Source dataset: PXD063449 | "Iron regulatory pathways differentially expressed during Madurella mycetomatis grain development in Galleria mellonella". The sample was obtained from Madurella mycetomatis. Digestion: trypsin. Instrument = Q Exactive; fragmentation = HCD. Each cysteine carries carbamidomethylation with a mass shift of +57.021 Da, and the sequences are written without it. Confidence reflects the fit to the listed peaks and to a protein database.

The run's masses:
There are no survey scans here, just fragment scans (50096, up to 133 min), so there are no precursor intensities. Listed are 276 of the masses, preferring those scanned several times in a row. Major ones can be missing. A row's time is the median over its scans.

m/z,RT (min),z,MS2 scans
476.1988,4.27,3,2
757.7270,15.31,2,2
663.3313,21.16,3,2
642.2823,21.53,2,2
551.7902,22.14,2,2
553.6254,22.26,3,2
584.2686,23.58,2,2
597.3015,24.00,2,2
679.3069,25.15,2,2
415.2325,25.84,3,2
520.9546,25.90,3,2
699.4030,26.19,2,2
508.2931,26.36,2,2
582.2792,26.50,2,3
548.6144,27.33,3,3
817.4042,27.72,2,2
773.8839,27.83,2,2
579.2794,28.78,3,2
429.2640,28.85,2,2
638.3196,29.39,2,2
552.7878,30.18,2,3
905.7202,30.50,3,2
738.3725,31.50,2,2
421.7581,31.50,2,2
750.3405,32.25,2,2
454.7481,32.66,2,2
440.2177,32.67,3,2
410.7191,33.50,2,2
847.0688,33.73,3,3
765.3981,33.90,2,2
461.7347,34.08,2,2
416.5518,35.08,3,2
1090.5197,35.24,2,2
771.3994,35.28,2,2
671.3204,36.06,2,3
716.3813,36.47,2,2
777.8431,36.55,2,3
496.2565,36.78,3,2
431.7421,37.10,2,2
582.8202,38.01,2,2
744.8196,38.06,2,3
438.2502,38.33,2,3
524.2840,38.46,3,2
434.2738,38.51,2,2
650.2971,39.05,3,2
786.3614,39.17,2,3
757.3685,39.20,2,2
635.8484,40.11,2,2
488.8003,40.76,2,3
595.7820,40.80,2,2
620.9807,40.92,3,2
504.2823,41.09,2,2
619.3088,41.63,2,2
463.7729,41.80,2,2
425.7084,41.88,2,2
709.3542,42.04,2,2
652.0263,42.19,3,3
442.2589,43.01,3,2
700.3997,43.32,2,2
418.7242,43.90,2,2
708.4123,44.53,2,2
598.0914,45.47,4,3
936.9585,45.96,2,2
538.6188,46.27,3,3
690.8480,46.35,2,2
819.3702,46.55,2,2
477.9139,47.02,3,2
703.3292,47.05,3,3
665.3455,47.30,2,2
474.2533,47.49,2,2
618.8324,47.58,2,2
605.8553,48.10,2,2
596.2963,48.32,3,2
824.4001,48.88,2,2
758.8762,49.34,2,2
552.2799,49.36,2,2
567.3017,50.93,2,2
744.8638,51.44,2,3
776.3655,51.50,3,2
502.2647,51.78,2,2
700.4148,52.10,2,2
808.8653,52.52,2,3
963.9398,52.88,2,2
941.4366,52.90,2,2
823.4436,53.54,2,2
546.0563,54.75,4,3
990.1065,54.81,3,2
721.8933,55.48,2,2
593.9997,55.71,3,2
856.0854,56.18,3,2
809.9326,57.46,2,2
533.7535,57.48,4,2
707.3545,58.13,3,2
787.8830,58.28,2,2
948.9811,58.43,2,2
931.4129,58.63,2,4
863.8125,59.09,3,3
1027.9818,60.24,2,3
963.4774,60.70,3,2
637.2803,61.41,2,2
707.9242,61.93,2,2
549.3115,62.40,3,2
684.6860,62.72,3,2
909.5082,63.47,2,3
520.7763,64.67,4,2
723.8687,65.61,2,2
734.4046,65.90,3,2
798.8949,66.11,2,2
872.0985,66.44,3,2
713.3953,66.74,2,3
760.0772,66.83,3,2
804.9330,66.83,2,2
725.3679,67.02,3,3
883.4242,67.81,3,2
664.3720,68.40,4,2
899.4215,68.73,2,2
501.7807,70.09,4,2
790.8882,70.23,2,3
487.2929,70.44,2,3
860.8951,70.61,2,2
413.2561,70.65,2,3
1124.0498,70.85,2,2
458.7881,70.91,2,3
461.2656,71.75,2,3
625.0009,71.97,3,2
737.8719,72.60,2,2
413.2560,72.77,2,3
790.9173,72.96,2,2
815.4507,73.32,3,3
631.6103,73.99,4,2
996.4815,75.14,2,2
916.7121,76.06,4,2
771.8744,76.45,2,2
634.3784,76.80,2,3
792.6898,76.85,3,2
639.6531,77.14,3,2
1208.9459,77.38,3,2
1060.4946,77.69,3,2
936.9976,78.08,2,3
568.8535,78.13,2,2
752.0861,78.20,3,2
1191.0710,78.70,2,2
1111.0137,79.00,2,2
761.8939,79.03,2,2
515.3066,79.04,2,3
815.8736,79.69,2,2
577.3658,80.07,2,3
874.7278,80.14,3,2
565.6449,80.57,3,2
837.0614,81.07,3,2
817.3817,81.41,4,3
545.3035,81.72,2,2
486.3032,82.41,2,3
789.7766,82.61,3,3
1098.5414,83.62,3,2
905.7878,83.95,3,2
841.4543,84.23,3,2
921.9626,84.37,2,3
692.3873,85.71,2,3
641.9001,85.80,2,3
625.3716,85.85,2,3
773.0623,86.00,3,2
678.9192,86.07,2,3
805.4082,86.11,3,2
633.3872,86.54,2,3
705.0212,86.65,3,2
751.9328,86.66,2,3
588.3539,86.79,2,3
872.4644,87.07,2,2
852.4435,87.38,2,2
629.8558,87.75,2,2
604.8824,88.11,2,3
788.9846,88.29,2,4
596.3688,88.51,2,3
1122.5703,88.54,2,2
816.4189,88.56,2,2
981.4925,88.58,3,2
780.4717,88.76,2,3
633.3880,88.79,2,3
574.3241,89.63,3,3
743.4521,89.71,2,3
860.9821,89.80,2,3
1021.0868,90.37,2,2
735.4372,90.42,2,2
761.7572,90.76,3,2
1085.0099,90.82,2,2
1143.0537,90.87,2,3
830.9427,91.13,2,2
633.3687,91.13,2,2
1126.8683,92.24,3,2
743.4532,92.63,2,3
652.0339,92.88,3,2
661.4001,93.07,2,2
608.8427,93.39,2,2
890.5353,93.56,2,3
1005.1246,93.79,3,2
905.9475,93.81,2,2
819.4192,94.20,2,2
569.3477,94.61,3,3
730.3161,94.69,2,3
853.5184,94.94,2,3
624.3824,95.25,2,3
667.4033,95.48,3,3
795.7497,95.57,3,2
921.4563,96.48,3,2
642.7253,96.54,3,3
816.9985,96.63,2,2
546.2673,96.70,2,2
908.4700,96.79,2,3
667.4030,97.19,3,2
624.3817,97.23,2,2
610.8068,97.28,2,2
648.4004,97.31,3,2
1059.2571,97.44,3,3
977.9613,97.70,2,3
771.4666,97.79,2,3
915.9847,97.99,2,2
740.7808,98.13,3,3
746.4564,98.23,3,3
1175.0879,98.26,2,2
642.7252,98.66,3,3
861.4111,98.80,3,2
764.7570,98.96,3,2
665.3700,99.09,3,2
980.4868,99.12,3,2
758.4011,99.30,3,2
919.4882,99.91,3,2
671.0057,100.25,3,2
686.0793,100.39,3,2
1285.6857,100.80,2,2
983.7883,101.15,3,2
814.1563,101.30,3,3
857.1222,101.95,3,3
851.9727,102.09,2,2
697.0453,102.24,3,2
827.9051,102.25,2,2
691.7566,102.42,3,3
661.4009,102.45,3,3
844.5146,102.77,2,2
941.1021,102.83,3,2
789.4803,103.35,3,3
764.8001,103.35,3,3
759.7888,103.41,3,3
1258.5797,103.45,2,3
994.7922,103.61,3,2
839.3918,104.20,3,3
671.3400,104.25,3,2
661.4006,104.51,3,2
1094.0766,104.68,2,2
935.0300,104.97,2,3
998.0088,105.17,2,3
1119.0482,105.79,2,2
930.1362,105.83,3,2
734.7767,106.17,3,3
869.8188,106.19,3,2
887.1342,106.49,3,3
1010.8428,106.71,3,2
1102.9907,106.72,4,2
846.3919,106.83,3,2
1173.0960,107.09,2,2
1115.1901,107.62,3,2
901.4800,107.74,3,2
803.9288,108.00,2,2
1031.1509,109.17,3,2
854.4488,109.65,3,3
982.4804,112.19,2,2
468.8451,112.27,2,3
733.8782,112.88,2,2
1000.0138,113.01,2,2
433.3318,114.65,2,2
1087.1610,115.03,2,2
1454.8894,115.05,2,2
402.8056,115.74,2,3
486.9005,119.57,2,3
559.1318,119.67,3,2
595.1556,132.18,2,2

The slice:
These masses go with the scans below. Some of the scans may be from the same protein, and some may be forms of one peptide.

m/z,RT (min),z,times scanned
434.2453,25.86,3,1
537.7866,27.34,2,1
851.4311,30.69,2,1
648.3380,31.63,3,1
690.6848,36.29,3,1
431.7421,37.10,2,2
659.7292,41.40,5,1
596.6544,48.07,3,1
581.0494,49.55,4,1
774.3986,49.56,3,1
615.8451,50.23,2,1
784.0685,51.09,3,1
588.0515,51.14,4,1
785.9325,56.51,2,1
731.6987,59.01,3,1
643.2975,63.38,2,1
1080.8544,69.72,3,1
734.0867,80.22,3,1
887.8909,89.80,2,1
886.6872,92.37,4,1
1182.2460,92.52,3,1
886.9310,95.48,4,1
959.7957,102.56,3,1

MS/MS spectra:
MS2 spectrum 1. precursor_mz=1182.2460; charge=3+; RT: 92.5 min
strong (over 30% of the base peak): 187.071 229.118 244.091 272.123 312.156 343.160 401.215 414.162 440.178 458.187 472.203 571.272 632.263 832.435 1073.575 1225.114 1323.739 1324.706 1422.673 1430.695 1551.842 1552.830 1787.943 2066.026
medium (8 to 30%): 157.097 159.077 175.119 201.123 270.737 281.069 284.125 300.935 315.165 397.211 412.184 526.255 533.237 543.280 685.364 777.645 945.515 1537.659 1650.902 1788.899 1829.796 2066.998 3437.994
Candidate sequences: {"DAGVDIIPSNDFAYYDHVLDHIQLFNAVPER selected as M+1": 0.99}
Peak assignments: internal GV at 157.097; a2 at 159.077; y1 at 175.119; b2 at 187.071; internal DI-CO at 201.123; internal DI at 229.118; b3 at 244.091; internal GVD at 272.123; a4 at 315.165; b4 at 343.160; internal AVPE at 397.211; y3 at 401.215; internal PSND at 414.162; b5-H2O at 440.178; b5 at 458.187; a6 at 543.280; b6 at 571.272; internal PSNDFA at 632.263; y6 at 685.364; y7 at 832.435; y8 at 945.515; y9 at 1073.575; y24²⁺ at 1430.695; y13 at 1551.842; y14 at 1650.902; y15 at 1787.943; y17 at 2066.026

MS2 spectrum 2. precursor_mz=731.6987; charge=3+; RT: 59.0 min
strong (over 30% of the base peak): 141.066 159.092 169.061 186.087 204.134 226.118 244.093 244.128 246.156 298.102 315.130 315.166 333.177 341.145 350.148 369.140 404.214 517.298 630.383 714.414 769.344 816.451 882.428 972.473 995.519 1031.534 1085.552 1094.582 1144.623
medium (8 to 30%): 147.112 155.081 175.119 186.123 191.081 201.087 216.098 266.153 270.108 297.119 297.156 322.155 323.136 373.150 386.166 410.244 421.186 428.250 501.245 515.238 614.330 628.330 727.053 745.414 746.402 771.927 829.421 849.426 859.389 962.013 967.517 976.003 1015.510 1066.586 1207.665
Candidate sequences: {"ANEAYWADKISQADLLAEGK": 0.99}
Peak assignments: y1 at 147.112; imm W at 159.092; b2-NH3 at 169.061; b2 at 186.087; y2-H2O at 186.123; internal EA at 201.087; y2 at 204.134; internal SQ at 216.098; internal NE at 244.093; internal DK at 244.128; b3-H2O at 297.119; b3-NH3 at 298.102; b3 at 315.130; y3-H2O at 315.166; internal YW-CO at 322.155; y3 at 333.177; internal YW at 350.148; b4-NH3 at 369.140; internal WAD at 373.150; b4 at 386.166; y4 at 404.214; internal AYW at 421.186; internal ADKI at 428.250; internal WADK at 501.245; y5 at 517.298; y6 at 630.383; y7 at 745.414; y8 at 816.451; y10 at 1031.534; y11 at 1144.623

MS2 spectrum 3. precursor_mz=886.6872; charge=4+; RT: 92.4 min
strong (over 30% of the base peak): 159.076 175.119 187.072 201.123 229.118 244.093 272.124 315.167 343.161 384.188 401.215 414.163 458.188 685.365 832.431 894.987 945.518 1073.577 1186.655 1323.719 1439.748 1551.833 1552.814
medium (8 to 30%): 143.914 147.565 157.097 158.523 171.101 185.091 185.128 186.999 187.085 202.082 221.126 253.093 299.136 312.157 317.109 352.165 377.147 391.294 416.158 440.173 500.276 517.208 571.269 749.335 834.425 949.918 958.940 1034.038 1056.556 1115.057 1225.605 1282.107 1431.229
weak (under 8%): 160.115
Candidate sequences: {"DAGVDIIPSNDFAYYDHVLDHIQLFNAVPER": 0.99}
Peak assignments: internal GV at 157.097; a2 at 159.076; y1 at 175.119; internal PS at 185.091; b2 at 187.072; internal DI-CO at 201.123; internal SN at 202.082; internal DI at 229.118; b3 at 244.093; internal DH at 253.093; internal GVD at 272.124; internal PSN at 299.136; a4 at 315.167; internal SND at 317.109; b4 at 343.161; internal DHV at 352.165; internal NDF at 377.147; y3-NH3 at 384.188; y3 at 401.215; internal PSND at 414.163; internal YDH at 416.158; b5-H2O at 440.173; b5 at 458.188; b6 at 571.269; y6 at 685.365; y7 at 832.431; y8 at 945.518; y9-NH3 at 1056.556; y9 at 1073.577; y18²⁺ at 1115.057; y10 at 1186.655; y11 at 1323.719; y13 at 1551.833

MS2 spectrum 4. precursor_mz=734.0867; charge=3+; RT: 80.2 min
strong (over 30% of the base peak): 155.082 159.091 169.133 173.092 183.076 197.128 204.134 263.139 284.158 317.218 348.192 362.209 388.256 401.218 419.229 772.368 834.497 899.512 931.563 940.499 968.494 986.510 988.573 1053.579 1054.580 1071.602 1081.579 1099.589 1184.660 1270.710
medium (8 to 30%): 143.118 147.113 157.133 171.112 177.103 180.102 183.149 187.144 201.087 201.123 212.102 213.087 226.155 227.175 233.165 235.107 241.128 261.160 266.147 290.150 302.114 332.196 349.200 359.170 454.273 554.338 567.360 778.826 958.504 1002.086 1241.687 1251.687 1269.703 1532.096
Candidate sequences: {"EAGFQTRPVLLGPVSFLALGK": 0.99}
Peak assignments: y1 at 147.113; a2 at 173.092; b2-H2O at 183.076; b2 at 201.087; y2 at 204.134; internal PVS-H2O at 266.147; internal PVS at 284.158; y3 at 317.218; internal FLA at 332.196; internal SFL at 348.192; y4 at 388.256; internal SFLA at 419.229; b7-H2O at 772.368; y8 at 834.497; y9 at 931.563; b9-H2O at 968.494; b9 at 986.510; y10 at 988.573; a10 at 1071.602; b10-H2O at 1081.579; b10 at 1099.589; b12-H2O at 1251.687; b12 at 1269.703; b12 13C at 1270.710

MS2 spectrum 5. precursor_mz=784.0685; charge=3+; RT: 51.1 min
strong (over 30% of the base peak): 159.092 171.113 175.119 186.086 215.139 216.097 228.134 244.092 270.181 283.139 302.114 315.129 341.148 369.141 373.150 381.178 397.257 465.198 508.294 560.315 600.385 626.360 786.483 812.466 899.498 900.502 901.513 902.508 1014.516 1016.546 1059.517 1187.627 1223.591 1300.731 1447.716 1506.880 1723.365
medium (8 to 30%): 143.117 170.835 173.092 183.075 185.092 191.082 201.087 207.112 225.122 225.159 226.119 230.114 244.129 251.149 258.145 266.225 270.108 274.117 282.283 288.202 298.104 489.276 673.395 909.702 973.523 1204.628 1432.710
Candidate sequences: {"ANEAYWADKISQADLLAEGKR selected as M+1": 0.99}
Peak assignments: imm W at 159.092; y1 at 175.119; b2 at 186.086; b3-NH3 at 298.104; b3 at 315.129; b4-NH3 at 369.141; internal WAD at 373.150; y4 at 489.276; y5 at 560.315; y6 at 673.395; y7 at 786.483; y8 at 901.513; y17-H2O²⁺ at 973.523; y11 at 1187.627; y12 at 1300.731

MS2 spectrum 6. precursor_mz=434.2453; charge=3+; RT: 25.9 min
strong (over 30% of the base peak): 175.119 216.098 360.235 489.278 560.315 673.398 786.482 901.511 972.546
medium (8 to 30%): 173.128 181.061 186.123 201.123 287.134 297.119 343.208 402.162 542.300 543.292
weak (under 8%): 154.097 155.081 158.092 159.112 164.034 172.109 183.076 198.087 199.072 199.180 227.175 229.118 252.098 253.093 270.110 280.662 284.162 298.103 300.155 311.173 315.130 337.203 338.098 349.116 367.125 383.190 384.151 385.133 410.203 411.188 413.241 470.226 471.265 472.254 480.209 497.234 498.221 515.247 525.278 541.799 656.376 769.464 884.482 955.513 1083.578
Candidate sequences: {"ISQADLLAEGKR": 0.99}
Peak assignments: y1-NH3 at 158.092; y3-NH3²⁺ at 172.109; a2 at 173.128; y1 at 175.119; internal GK at 186.123; internal SQ-H2O at 198.087; internal LL-CO at 199.180; b2 at 201.123; internal SQ at 216.098; internal LL at 227.175; internal DL at 229.118; y5²⁺ at 280.662; internal SQA at 287.134; internal ADL at 300.155; b3-H2O at 311.173; internal QAD at 315.130; y6²⁺ at 337.203; y3-NH3 at 343.208; y3 at 360.235; b4-NH3 at 383.190; internal SQAD at 402.162; internal ADLL at 413.241; y4-H2O at 471.265; y4-NH3 at 472.254; y4 at 489.278; b5-H2O at 497.234; b5-NH3 at 498.221; b5 at 515.247; y10-H2O²⁺ at 541.799; y5-H2O at 542.300; y5-NH3 at 543.292; y5 at 560.315; y6-NH3 at 656.376; y6 at 673.398; y7-NH3 at 769.464; y7 at 786.482; y8-NH3 at 884.482; y8 at 901.511; y9-NH3 at 955.513; y9 at 972.546; y10-NH3 at 1083.578

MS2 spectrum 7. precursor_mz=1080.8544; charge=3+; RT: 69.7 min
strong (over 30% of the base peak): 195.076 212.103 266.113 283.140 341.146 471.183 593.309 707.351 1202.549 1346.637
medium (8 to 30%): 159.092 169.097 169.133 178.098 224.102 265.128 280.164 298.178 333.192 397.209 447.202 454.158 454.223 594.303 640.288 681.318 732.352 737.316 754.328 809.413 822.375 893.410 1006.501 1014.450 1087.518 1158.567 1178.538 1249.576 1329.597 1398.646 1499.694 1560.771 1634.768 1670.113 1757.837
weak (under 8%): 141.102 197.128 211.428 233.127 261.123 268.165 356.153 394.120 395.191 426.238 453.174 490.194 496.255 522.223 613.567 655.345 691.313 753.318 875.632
Candidate sequences: {"NPAPGSNDPLKYDDPVTLPAGDIADNPYWK": 0.90}
Peak assignments: internal PA-CO at 141.102; imm W at 159.092; internal PA at 169.097; internal PV-CO at 169.133; b2-NH3 at 195.076; internal PV at 197.128; b2 at 212.103; internal PY-CO at 233.127; internal PY at 261.123; b3-H2O at 265.128; b3-NH3 at 266.113; internal PVT-H2O at 280.164; b3 at 283.140; internal PVT at 298.178; y2 at 333.192; internal PAGD at 341.146; internal PYW at 447.202; internal PGSND at 471.183; internal DNPY at 490.194; y3 at 496.255; internal KYDD at 522.223; y4 at 593.309; y5 at 707.351; internal PLKYDD at 732.352; b8 at 753.318; y6 at 822.375; y7 at 893.410; y8 at 1006.501; y10 at 1178.538; y11 at 1249.576; y12-NH3 at 1329.597; y12 at 1346.637; y14 at 1560.771

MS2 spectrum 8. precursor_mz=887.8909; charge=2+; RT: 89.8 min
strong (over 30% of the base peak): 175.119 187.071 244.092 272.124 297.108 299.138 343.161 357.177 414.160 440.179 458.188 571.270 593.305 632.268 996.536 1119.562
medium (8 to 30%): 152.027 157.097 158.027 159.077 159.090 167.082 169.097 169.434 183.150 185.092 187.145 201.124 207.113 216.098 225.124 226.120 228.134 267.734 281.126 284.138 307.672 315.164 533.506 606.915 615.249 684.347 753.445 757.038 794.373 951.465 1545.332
Against scan 3, the neutral mass is about 1768.95 Da lighter. Shared peaks include scan 3's b2, b3, b4, b5 and b6.
Candidate sequences: {"DAGVDIIPSNDFAYYD": 0.90}
Peak assignments: a2 at 159.077; b2 at 187.071; a3 at 216.098; internal AGV at 228.134; b3 at 244.092; internal GVD at 272.124; y2 at 297.108; a4 at 315.164; b4 at 343.161; internal PSND at 414.160; b5-H2O at 440.179; b5 at 458.188; b6 at 571.270; internal PSNDFA at 632.268

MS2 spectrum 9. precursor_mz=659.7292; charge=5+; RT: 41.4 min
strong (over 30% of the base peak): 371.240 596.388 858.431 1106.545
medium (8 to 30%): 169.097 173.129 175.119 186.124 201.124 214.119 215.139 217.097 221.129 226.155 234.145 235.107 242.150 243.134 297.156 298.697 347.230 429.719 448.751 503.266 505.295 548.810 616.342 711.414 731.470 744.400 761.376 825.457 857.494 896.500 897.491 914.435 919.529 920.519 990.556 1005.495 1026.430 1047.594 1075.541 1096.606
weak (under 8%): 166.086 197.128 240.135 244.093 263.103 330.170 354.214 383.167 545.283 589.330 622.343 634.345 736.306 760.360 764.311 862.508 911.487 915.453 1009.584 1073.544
Candidate sequences: {"FDSNYHYVKPTLQDNQTFSLANDPKPVR": 0.90}
Peak assignments: y1 at 175.119; y3²⁺ at 186.124; a2 at 235.107; b2 at 263.103; y5²⁺ at 298.697; y3-NH3 at 354.214; y3 at 371.240; y8²⁺ at 448.751; y9²⁺ at 505.295; y10²⁺ at 548.810; y5 at 596.388; y11²⁺ at 622.343; y6 at 711.414; y7 at 825.457; y8 at 896.500; y16²⁺ at 915.453; y9 at 1009.584; b8 at 1026.430; y10 at 1096.606

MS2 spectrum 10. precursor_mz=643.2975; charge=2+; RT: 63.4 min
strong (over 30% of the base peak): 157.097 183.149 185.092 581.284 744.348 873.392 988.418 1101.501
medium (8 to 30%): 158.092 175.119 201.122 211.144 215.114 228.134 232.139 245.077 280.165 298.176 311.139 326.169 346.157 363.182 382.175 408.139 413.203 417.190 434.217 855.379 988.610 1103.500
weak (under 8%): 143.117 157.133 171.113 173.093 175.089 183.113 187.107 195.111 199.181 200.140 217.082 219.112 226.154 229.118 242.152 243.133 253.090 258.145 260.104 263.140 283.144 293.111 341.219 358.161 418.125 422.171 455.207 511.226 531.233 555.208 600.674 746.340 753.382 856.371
Candidate sequences: {"SPLDEYFAMGR": 0.99}
Peak assignments: a2 at 157.097; y1-NH3 at 158.092; y1 at 175.119; internal PL-CO at 183.149; b2 at 185.092; internal LD-CO at 201.122; internal PL at 211.144; y2-NH3 at 215.114; internal DE-CO at 217.082; internal FA at 219.112; internal LD at 229.118; y2 at 232.139; internal DE at 245.077; internal AMG at 260.104; b3-H2O at 280.165; internal YF-CO at 283.144; internal EY at 293.111; b3 at 298.176; internal YF at 311.139; internal PLD at 326.169; y3-NH3 at 346.157; internal LDE at 358.161; y3 at 363.182; internal YFA at 382.175; internal DEY at 408.139; b4 at 413.203; y4-NH3 at 417.190; y4 at 434.217; internal DEYF at 555.208; y5 at 581.284; y6 at 744.348; y7-H2O at 855.379; y7-NH3 at 856.371; y7 at 873.392; y8 at 988.418; y9 at 1101.501

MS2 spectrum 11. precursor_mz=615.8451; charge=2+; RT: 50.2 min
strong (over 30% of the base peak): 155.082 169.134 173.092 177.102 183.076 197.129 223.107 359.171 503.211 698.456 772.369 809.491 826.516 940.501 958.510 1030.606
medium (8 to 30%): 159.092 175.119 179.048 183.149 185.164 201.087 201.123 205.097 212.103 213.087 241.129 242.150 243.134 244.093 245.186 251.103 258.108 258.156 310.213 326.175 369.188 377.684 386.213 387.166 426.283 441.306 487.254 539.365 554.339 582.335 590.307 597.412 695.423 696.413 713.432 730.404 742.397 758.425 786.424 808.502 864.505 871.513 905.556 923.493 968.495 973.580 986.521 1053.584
Candidate sequences: {"EAGFQTRPVLL": 0.99}
Peak assignments: internal PV-CO at 169.134; a2 at 173.092; internal GF-CO at 177.102; b2-H2O at 183.076; internal PV at 197.129; b2 at 201.087; internal GF at 205.097; y2 at 245.186; b3 at 258.108; internal TR at 258.156; internal PVL at 310.213; internal QTR at 386.213; b4-H2O at 387.166; y4 at 441.306; y5 at 597.412; y6 at 698.456; b7-H2O at 772.369; y7-H2O at 808.502; y7-NH3 at 809.491; y7 at 826.516; b9-H2O at 968.495; y8 at 973.580; y9 at 1030.606

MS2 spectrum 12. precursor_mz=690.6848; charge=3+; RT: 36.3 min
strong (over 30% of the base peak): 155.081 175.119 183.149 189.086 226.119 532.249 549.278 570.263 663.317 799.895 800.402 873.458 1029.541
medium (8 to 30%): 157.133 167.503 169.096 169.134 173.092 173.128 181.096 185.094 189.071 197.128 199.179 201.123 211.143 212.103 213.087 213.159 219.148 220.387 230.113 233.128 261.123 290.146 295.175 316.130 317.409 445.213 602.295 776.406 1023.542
Candidate sequences: {"ATAIDPNRSN[Deamidated]GVPLNPYNR": 0.80, "ATAIDPN[Deamidated]RSNGVPLNPYNR": 0.10}
Peak assignments for the leading candidate: b2-H2O at 155.081; internal VP-CO at 169.134; b2 at 173.092; y1 at 175.119; internal PL-CO at 183.149; internal DP-CO at 185.094; internal VP at 197.128; internal PL at 211.143; internal PN at 212.103; internal DP at 213.087; b3-H2O at 226.119; internal PY-CO at 233.128; internal PY at 261.123; y4-NH3 at 532.249; y4 at 549.278; internal PNRSN[Deamidated] at 570.263; y5 at 663.317; y6 at 776.406; y14²⁺ at 799.895; y14²⁺ 13C at 800.402; y7 at 873.458; y9 at 1029.541

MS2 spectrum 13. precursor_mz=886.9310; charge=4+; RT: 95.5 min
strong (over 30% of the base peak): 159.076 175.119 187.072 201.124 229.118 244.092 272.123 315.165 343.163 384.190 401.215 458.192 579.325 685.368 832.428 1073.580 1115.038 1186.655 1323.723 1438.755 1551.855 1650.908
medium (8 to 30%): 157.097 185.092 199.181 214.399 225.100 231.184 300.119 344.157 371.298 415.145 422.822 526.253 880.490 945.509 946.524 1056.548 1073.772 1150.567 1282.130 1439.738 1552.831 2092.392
Compared with scan 3, this peptide measures about 0.98 Da heavier. Recurring here: scan 3's y6, y7, y8, y9, y10, y11, y13 and y18²⁺.
Candidate sequences: {"DAGVDIIPSN[Deamidated]DFAYYDHVLDHIQLFNAVPER": 0.85, "DAGVDIIPSNDFAYYDHVLDHIQLFNAVPER selected as M+1": 0.05}
Peak assignments for the leading candidate: internal GV at 157.097; a2 at 159.076; y1 at 175.119; internal PS at 185.092; b2 at 187.072; internal DI-CO at 201.124; internal DI at 229.118; b3 at 244.092; internal GVD at 272.123; internal PSN[Deamidated] at 300.119; a4 at 315.165; b4 at 343.163; y3-NH3 at 384.190; y3 at 401.215; internal PSN[Deamidated]D at 415.145; b5 at 458.192; y6 at 685.368; y7 at 832.428; y8 at 945.509; y9-NH3 at 1056.548; y9 at 1073.580; y18²⁺ at 1115.038; y19²⁺ at 1150.567; y10 at 1186.655; y11 at 1323.723; y12 at 1438.755; y13 at 1551.855; y14 at 1650.908

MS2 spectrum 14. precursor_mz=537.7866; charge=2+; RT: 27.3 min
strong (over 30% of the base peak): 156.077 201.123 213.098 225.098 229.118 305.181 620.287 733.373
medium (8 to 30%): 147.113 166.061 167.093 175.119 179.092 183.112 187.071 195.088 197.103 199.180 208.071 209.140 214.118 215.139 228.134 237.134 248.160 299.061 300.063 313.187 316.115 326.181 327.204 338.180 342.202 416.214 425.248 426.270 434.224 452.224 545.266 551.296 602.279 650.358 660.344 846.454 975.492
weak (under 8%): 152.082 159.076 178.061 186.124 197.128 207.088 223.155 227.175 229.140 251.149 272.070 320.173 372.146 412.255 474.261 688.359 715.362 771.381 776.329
Candidate sequences: {"VELIGEEGTK": 0.99}
Peak assignments: y1 at 147.113; a2 at 201.123; b2 at 229.118; y2 at 248.160; y3 at 305.181; internal GEE at 316.115; b3 at 342.202; y4-H2O at 416.214; y4 at 434.224; y6-H2O at 602.279; y6 at 620.287; y7-H2O at 715.362; y7 at 733.373; y8 at 846.454; y9 at 975.492

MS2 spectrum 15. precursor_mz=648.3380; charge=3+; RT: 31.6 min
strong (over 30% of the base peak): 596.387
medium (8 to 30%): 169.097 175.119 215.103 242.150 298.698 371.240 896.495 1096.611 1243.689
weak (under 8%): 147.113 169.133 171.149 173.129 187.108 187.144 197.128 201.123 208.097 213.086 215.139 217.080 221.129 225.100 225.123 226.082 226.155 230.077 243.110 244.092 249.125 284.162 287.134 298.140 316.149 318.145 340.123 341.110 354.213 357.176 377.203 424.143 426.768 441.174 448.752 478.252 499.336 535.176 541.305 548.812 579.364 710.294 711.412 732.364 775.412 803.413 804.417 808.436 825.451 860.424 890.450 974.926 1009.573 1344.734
Compared with scan 9, this peptide measures about 1351.62 Da lighter. Shared peaks include that scan's y5²⁺, y6, y7, y8, y8²⁺, y9, y10 and y10²⁺.
Candidate sequences: {"LQDNQTFSLANDPKPVR": 0.99}
Peak assignments: internal PV-CO at 169.133; internal SL-CO at 173.129; y1 at 175.119; internal PV at 197.128; internal SL at 201.123; internal DP at 213.086; internal TF-CO at 221.129; b2-NH3 at 225.123; internal PK at 226.155; internal DN at 230.077; b2 at 242.150; internal NQ at 243.110; internal QD at 244.092; internal TF at 249.125; y5²⁺ at 298.698; y3-NH3 at 354.213; b3 at 357.176; y3 at 371.240; y8²⁺ at 448.752; y4 at 499.336; y10²⁺ at 548.812; y5-NH3 at 579.364; y5 at 596.387; y6 at 711.412; y7-NH3 at 808.436; y7 at 825.451; y8 at 896.495; y9 at 1009.573; y10 at 1096.611; y11 at 1243.689; y12 at 1344.734

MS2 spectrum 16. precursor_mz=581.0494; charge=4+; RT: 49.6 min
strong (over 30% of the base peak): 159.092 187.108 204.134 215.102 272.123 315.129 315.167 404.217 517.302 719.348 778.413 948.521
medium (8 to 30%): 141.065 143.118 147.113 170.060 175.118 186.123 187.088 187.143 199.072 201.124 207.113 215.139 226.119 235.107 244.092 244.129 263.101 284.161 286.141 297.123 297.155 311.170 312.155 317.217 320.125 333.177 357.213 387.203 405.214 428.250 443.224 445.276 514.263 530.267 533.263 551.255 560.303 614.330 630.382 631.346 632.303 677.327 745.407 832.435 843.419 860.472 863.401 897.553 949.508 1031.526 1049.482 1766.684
Relative to scan 2, the neutral mass is about 128.09 Da heavier. The peaks in common include scan 2's y1, y2, y3, y4, y5, y6, y7 and y10. Moved by the same mass: that scan's b3 to 443.224 (b4 here), b4 to 514.263 (b5 here).
Candidate sequences: {"KANEAYWADKISQADLLAEGK": 0.99}
Peak assignments: y1 at 147.113; imm W at 159.092; y2-H2O at 186.123; y2-NH3 at 187.108; y2 at 204.134; b3-NH3 at 297.155; internal ANE at 315.129; y3-H2O at 315.167; y3 at 333.177; internal DKI at 357.213; y4 at 404.217; internal ADKI at 428.250; b4 at 443.224; b5 at 514.263; y5 at 517.302; y6 at 630.382; b6 at 677.327; y7 at 745.407; b7 at 863.401; y10 at 1031.526; b9 at 1049.482
Likely co-fragmented peptide: DVGLFADGAAVK/2 at m/z 581.81, with b2 at 215.102; b3 at 272.123; y3 at 317.217; y5 at 445.276; y6 at 560.303; y8 at 778.413; y10 at 948.521

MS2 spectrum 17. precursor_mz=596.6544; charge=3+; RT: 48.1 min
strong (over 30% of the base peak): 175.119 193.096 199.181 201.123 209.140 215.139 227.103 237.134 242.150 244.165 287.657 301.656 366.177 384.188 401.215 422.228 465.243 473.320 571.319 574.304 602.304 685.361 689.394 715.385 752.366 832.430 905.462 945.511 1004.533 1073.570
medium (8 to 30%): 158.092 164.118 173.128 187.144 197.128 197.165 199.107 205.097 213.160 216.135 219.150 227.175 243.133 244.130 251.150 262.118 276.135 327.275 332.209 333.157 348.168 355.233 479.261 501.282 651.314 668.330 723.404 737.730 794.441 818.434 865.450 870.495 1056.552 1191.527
Against scan 3, the neutral mass is about 1755.78 Da lighter. Recurring here: scan 3's y1, y3, y6, y7, y8 and y9.
Candidate sequences: {"HVLDHIQLFNAVPER": 0.99}
Peak assignments: y1-NH3 at 158.092; y1 at 175.119; internal VP at 197.128; internal PE-CO at 199.107; a2 at 209.140; internal VL at 213.160; internal PE at 227.103; b2 at 237.134; internal IQ at 242.150; internal HI at 251.150; internal FN at 262.118; b5²⁺ at 301.656; b3-H2O at 332.209; internal FNA at 333.157; internal IQL at 355.233; internal LDH at 366.177; y3-NH3 at 384.188; y3 at 401.215; b7²⁺ at 422.228; b4 at 465.243; internal LDHI at 479.261; y5 at 571.319; b5 at 602.304; y6-NH3 at 668.330; y6 at 685.361; b6 at 715.385; y7 at 832.430; y8 at 945.511; y9-NH3 at 1056.552; y9 at 1073.570

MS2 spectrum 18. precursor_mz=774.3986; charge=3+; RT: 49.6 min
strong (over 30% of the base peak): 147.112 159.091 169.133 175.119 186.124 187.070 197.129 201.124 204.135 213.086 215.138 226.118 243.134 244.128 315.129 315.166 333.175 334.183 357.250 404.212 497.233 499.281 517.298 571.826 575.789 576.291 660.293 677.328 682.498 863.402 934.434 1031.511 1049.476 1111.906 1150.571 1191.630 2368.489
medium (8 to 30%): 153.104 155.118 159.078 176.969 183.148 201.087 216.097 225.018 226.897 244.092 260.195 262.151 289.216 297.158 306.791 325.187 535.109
Same neutral mass as scan 16, at another charge and at about the same time. Recurring here: scan 16's b6, b7, b9, y1, y2, y3, y4 and y5.
Candidate sequences: {"KANEAYWADKISQADLLAEGK": 0.90}
Peak assignments: y1 at 147.112; imm W at 159.091; y2-H2O at 186.124; y2 at 204.135; b3-NH3 at 297.158; internal ANE at 315.129; y3-H2O at 315.166; y3 at 333.175; y4 at 404.212; b5-NH3 at 497.233; y5-H2O at 499.281; y5 at 517.298; b6-NH3 at 660.293; b6 at 677.328; b7 at 863.402; b8 at 934.434; b9 at 1049.476

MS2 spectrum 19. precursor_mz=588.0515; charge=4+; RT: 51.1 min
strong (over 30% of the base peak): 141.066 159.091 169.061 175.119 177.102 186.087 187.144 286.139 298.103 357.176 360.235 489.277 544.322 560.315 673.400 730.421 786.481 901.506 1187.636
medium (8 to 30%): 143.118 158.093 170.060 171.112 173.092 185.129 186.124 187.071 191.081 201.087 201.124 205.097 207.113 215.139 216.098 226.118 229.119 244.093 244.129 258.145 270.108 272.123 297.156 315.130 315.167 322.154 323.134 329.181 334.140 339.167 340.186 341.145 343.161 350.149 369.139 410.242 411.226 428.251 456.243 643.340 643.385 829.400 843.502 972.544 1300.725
Against scan 2, this peptide measures about 156.10 Da heavier. Recurring here: scan 2's b2 and b3. Shifted by that mass: scan 2's y2 to 360.235 (y3 here), y3 to 489.277 (y4 here), y4 to 560.315 (y5 here), y5 to 673.400 (y6 here), y6 to 786.481 (y7 here).
Candidate sequences: {"ANEAYWADKISQADLLAEGKR": 0.99}
Peak assignments: a2 at 158.093; imm W at 159.091; b2-NH3 at 169.061; y1 at 175.119; b2 at 186.087; b3-NH3 at 298.103; b3 at 315.130; internal ADK at 315.167; internal ISQ at 329.181; y3 at 360.235; b4-NH3 at 369.139; internal ADKI at 428.251; y4 at 489.277; y5 at 560.315; y6 at 673.400; y7 at 786.481; y8 at 901.506; y9 at 972.544; y11 at 1187.636; y12 at 1300.725

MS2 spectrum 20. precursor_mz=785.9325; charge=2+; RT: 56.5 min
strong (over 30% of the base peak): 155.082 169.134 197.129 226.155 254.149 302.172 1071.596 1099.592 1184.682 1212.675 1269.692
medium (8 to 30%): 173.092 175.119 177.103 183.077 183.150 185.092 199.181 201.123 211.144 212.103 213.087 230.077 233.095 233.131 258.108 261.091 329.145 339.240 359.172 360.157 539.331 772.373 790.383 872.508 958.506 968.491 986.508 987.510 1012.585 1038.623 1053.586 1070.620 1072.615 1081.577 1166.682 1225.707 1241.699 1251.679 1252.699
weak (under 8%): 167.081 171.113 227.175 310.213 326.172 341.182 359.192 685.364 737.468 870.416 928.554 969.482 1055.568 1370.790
Compared with scan 11, the neutral mass is about 340.17 Da heavier. The peaks in common include that scan's b3. Moved by the same mass: that scan's y6 to 1038.623 (y10 here), y7 to 1166.682 (y11 here), y9 to 1370.790 (y13 here).
Candidate sequences: {"EAGFQTRPVLLGPVS": 0.99}
Peak assignments: a2 at 173.092; b2-H2O at 183.077; internal GPV at 254.149; b3 at 258.108; y3 at 302.172; internal PVL at 310.213; y4-H2O at 341.182; y4 at 359.192; b7-H2O at 772.373; b7 at 790.383; b8-NH3 at 870.416; a9 at 958.506; b9-H2O at 968.491; b9-NH3 at 969.482; b9 at 986.508; y10 at 1038.623; a10 at 1071.596; b10-H2O at 1081.577; b10 at 1099.592; y11 at 1166.682; a11 at 1184.682; b11 at 1212.675; a12 at 1241.699; b12-H2O at 1251.679; b12 at 1269.692; y13 at 1370.790

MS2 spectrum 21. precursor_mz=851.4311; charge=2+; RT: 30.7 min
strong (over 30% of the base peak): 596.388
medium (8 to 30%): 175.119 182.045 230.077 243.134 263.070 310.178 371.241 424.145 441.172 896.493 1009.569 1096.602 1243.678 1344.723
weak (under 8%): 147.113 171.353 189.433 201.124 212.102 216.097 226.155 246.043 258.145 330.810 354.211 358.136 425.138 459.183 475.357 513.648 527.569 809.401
Relative to scan 15, the neutral mass is about 241.14 Da lighter. Shared peaks include scan 15's y1, y3, y5, y8, y9, y10, y11 and y12.
Candidate sequences: {"DNQTFSLANDPKPVR": 0.99}
Peak assignments: y1 at 175.119; internal SL at 201.124; internal PK at 226.155; b2 at 230.077; y3-NH3 at 354.211; b3 at 358.136; y3 at 371.241; b4-H2O at 441.172; b4 at 459.183; y5 at 596.388; y8 at 896.493; y9 at 1009.569; y10 at 1096.602; y11 at 1243.678; y12 at 1344.723

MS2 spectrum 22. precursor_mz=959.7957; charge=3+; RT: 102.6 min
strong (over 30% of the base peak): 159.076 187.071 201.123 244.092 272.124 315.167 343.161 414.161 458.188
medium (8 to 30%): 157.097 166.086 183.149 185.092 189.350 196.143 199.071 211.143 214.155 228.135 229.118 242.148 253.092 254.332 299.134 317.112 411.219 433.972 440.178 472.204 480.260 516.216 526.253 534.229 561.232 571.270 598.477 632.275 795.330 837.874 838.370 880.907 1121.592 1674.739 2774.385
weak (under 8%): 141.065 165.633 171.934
Compared with scan 3, this peptide measures about 666.35 Da lighter. The peaks in common include scan 3's b2, b3, b4, b5 and b6.
Candidate sequences: {"DAGVDIIPSNDFAYYDHVLDHIQLF": 0.90}
Peak assignments: a2 at 159.076; y1 at 166.086; b2 at 187.071; internal AGV at 228.135; b3 at 244.092; internal GVD at 272.124; internal PSN at 299.134; a4 at 315.167; b4 at 343.161; internal PSND at 414.161; b5-H2O at 440.178; b5 at 458.188; internal PSNDF at 561.232; b6 at 571.270

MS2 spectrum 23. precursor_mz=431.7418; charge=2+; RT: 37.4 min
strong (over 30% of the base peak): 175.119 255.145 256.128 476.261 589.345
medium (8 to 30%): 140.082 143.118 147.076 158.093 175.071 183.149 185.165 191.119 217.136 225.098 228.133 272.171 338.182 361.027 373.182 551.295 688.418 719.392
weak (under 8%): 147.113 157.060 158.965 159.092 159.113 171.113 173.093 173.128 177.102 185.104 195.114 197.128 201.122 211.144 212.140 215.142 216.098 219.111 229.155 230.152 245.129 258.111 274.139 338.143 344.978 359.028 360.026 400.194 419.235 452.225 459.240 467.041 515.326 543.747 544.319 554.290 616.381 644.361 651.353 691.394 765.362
Candidate sequences: {"SSVLGFPR": 0.99}
Peak assignments: internal LG-CO at 143.118; a2 at 147.076; b2-H2O at 157.060; y1-NH3 at 158.093; internal LG at 171.113; b2 at 175.071; y1 at 175.119; internal FP at 245.129; y2-NH3 at 255.145; b3-H2O at 256.128; y2 at 272.171; b3 at 274.139; y4-NH3 at 459.240; y4 at 476.261; y5 at 589.345; y6 at 688.418

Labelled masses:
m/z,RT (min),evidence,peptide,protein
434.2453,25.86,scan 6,ISQADLLAEGKR,5-methyltetrahydropteroyltriglutamate--homocysteine S-methyltransferase (A0A175VRB1)
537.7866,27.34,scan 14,VELIGEEGTK,NADH-ubiquinone oxidoreductase 21.3 kDa subunit (A0A175WEQ9)
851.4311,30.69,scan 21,DNQTFSLANDPKPVR,5-methyltetrahydropteroyltriglutamate--homocysteine S-methyltransferase (A0A175VRB1)
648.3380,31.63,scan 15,LQDNQTFSLANDPKPVR,5-methyltetrahydropteroyltriglutamate--homocysteine S-methyltransferase (A0A175VRB1)
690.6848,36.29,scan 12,ATAIDPNRSN[Deamidated]GVPLNPYNR (uncertain),NADH-ubiquinone oxidoreductase 21.3 kDa subunit (A0A175WEQ9)
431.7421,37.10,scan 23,SSVLGFPR,5-methyltetrahydropteroyltriglutamate--homocysteine S-methyltransferase (A0A175VRB1)
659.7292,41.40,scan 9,FDSNYHYVKPTLQDNQTFSLANDPKPVR,5-methyltetrahydropteroyltriglutamate--homocysteine S-methyltransferase (A0A175VRB1)
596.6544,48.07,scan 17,HVLDHIQLFNAVPER,5-methyltetrahydropteroyltriglutamate--homocysteine S-methyltransferase (A0A175VRB1)
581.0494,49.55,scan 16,KANEAYWADKISQADLLAEGK,5-methyltetrahydropteroyltriglutamate--homocysteine S-methyltransferase (A0A175VRB1)
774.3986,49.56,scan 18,KANEAYWADKISQADLLAEGK,5-methyltetrahydropteroyltriglutamate--homocysteine S-methyltransferase (A0A175VRB1)
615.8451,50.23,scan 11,EAGFQTRPVLL,5-methyltetrahydropteroyltriglutamate--homocysteine S-methyltransferase (A0A175VRB1)
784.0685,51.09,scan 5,ANEAYWADKISQADLLAEGKR selected as M+1,5-methyltetrahydropteroyltriglutamate--homocysteine S-methyltransferase (A0A175VRB1)
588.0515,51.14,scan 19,ANEAYWADKISQADLLAEGKR,5-methyltetrahydropteroyltriglutamate--homocysteine S-methyltransferase (A0A175VRB1)
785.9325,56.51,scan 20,EAGFQTRPVLLGPVS,5-methyltetrahydropteroyltriglutamate--homocysteine S-methyltransferase (A0A175VRB1)
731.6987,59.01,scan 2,ANEAYWADKISQADLLAEGK,5-methyltetrahydropteroyltriglutamate--homocysteine S-methyltransferase (A0A175VRB1)
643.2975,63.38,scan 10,SPLDEYFAMGR,5-methyltetrahydropteroyltriglutamate--homocysteine S-methyltransferase (A0A175VRB1)
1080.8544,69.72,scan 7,NPAPGSNDPLKYDDPVTLPAGDIADNPYWK,NADH-ubiquinone oxidoreductase 21.3 kDa subunit (A0A175WEQ9)
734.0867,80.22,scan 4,EAGFQTRPVLLGPVSFLALGK,5-methyltetrahydropteroyltriglutamate--homocysteine S-methyltransferase (A0A175VRB1)
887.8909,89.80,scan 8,DAGVDIIPSNDFAYYD,5-methyltetrahydropteroyltriglutamate--homocysteine S-methyltransferase (A0A175VRB1)
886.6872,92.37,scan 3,DAGVDIIPSNDFAYYDHVLDHIQLFNAVPER,5-methyltetrahydropteroyltriglutamate--homocysteine S-methyltransferase (A0A175VRB1)
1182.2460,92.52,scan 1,DAGVDIIPSNDFAYYDHVLDHIQLFNAVPER selected as M+1,5-methyltetrahydropteroyltriglutamate--homocysteine S-methyltransferase (A0A175VRB1)
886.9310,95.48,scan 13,DAGVDIIPSN[Deamidated]DFAYYDHVLDHIQLFNAVPER,5-methyltetrahydropteroyltriglutamate--homocysteine S-methyltransferase (A0A175VRB1)
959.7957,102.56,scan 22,DAGVDIIPSNDFAYYDHVLDHIQLF,5-methyltetrahydropteroyltriglutamate--homocysteine S-methyltransferase (A0A175VRB1)

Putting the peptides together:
- Scans 1, 2, 3, 4, 5, 6, 8, 9, 10, 11, 13, 15, 16, 17, 18, 19, 20, 21, 22 and 23: 16 peptides of 5-methyltetrahydropteroyltriglutamate--homocysteine S-methyltransferase (MMYC01_210175, A0A175VRB1). These scans cover residues 4-11, 20-41, 52-82, 89-99, 117-144 and 151-171 of its 768 residues.
- Scans 7, 12 and 14: 3 peptides of NADH-ubiquinone oxidoreductase 21.3 kDa subunit (MMYC01_201125, A0A175WEQ9). These scans cover residues 34-82 and 114-123 of its 196 residues.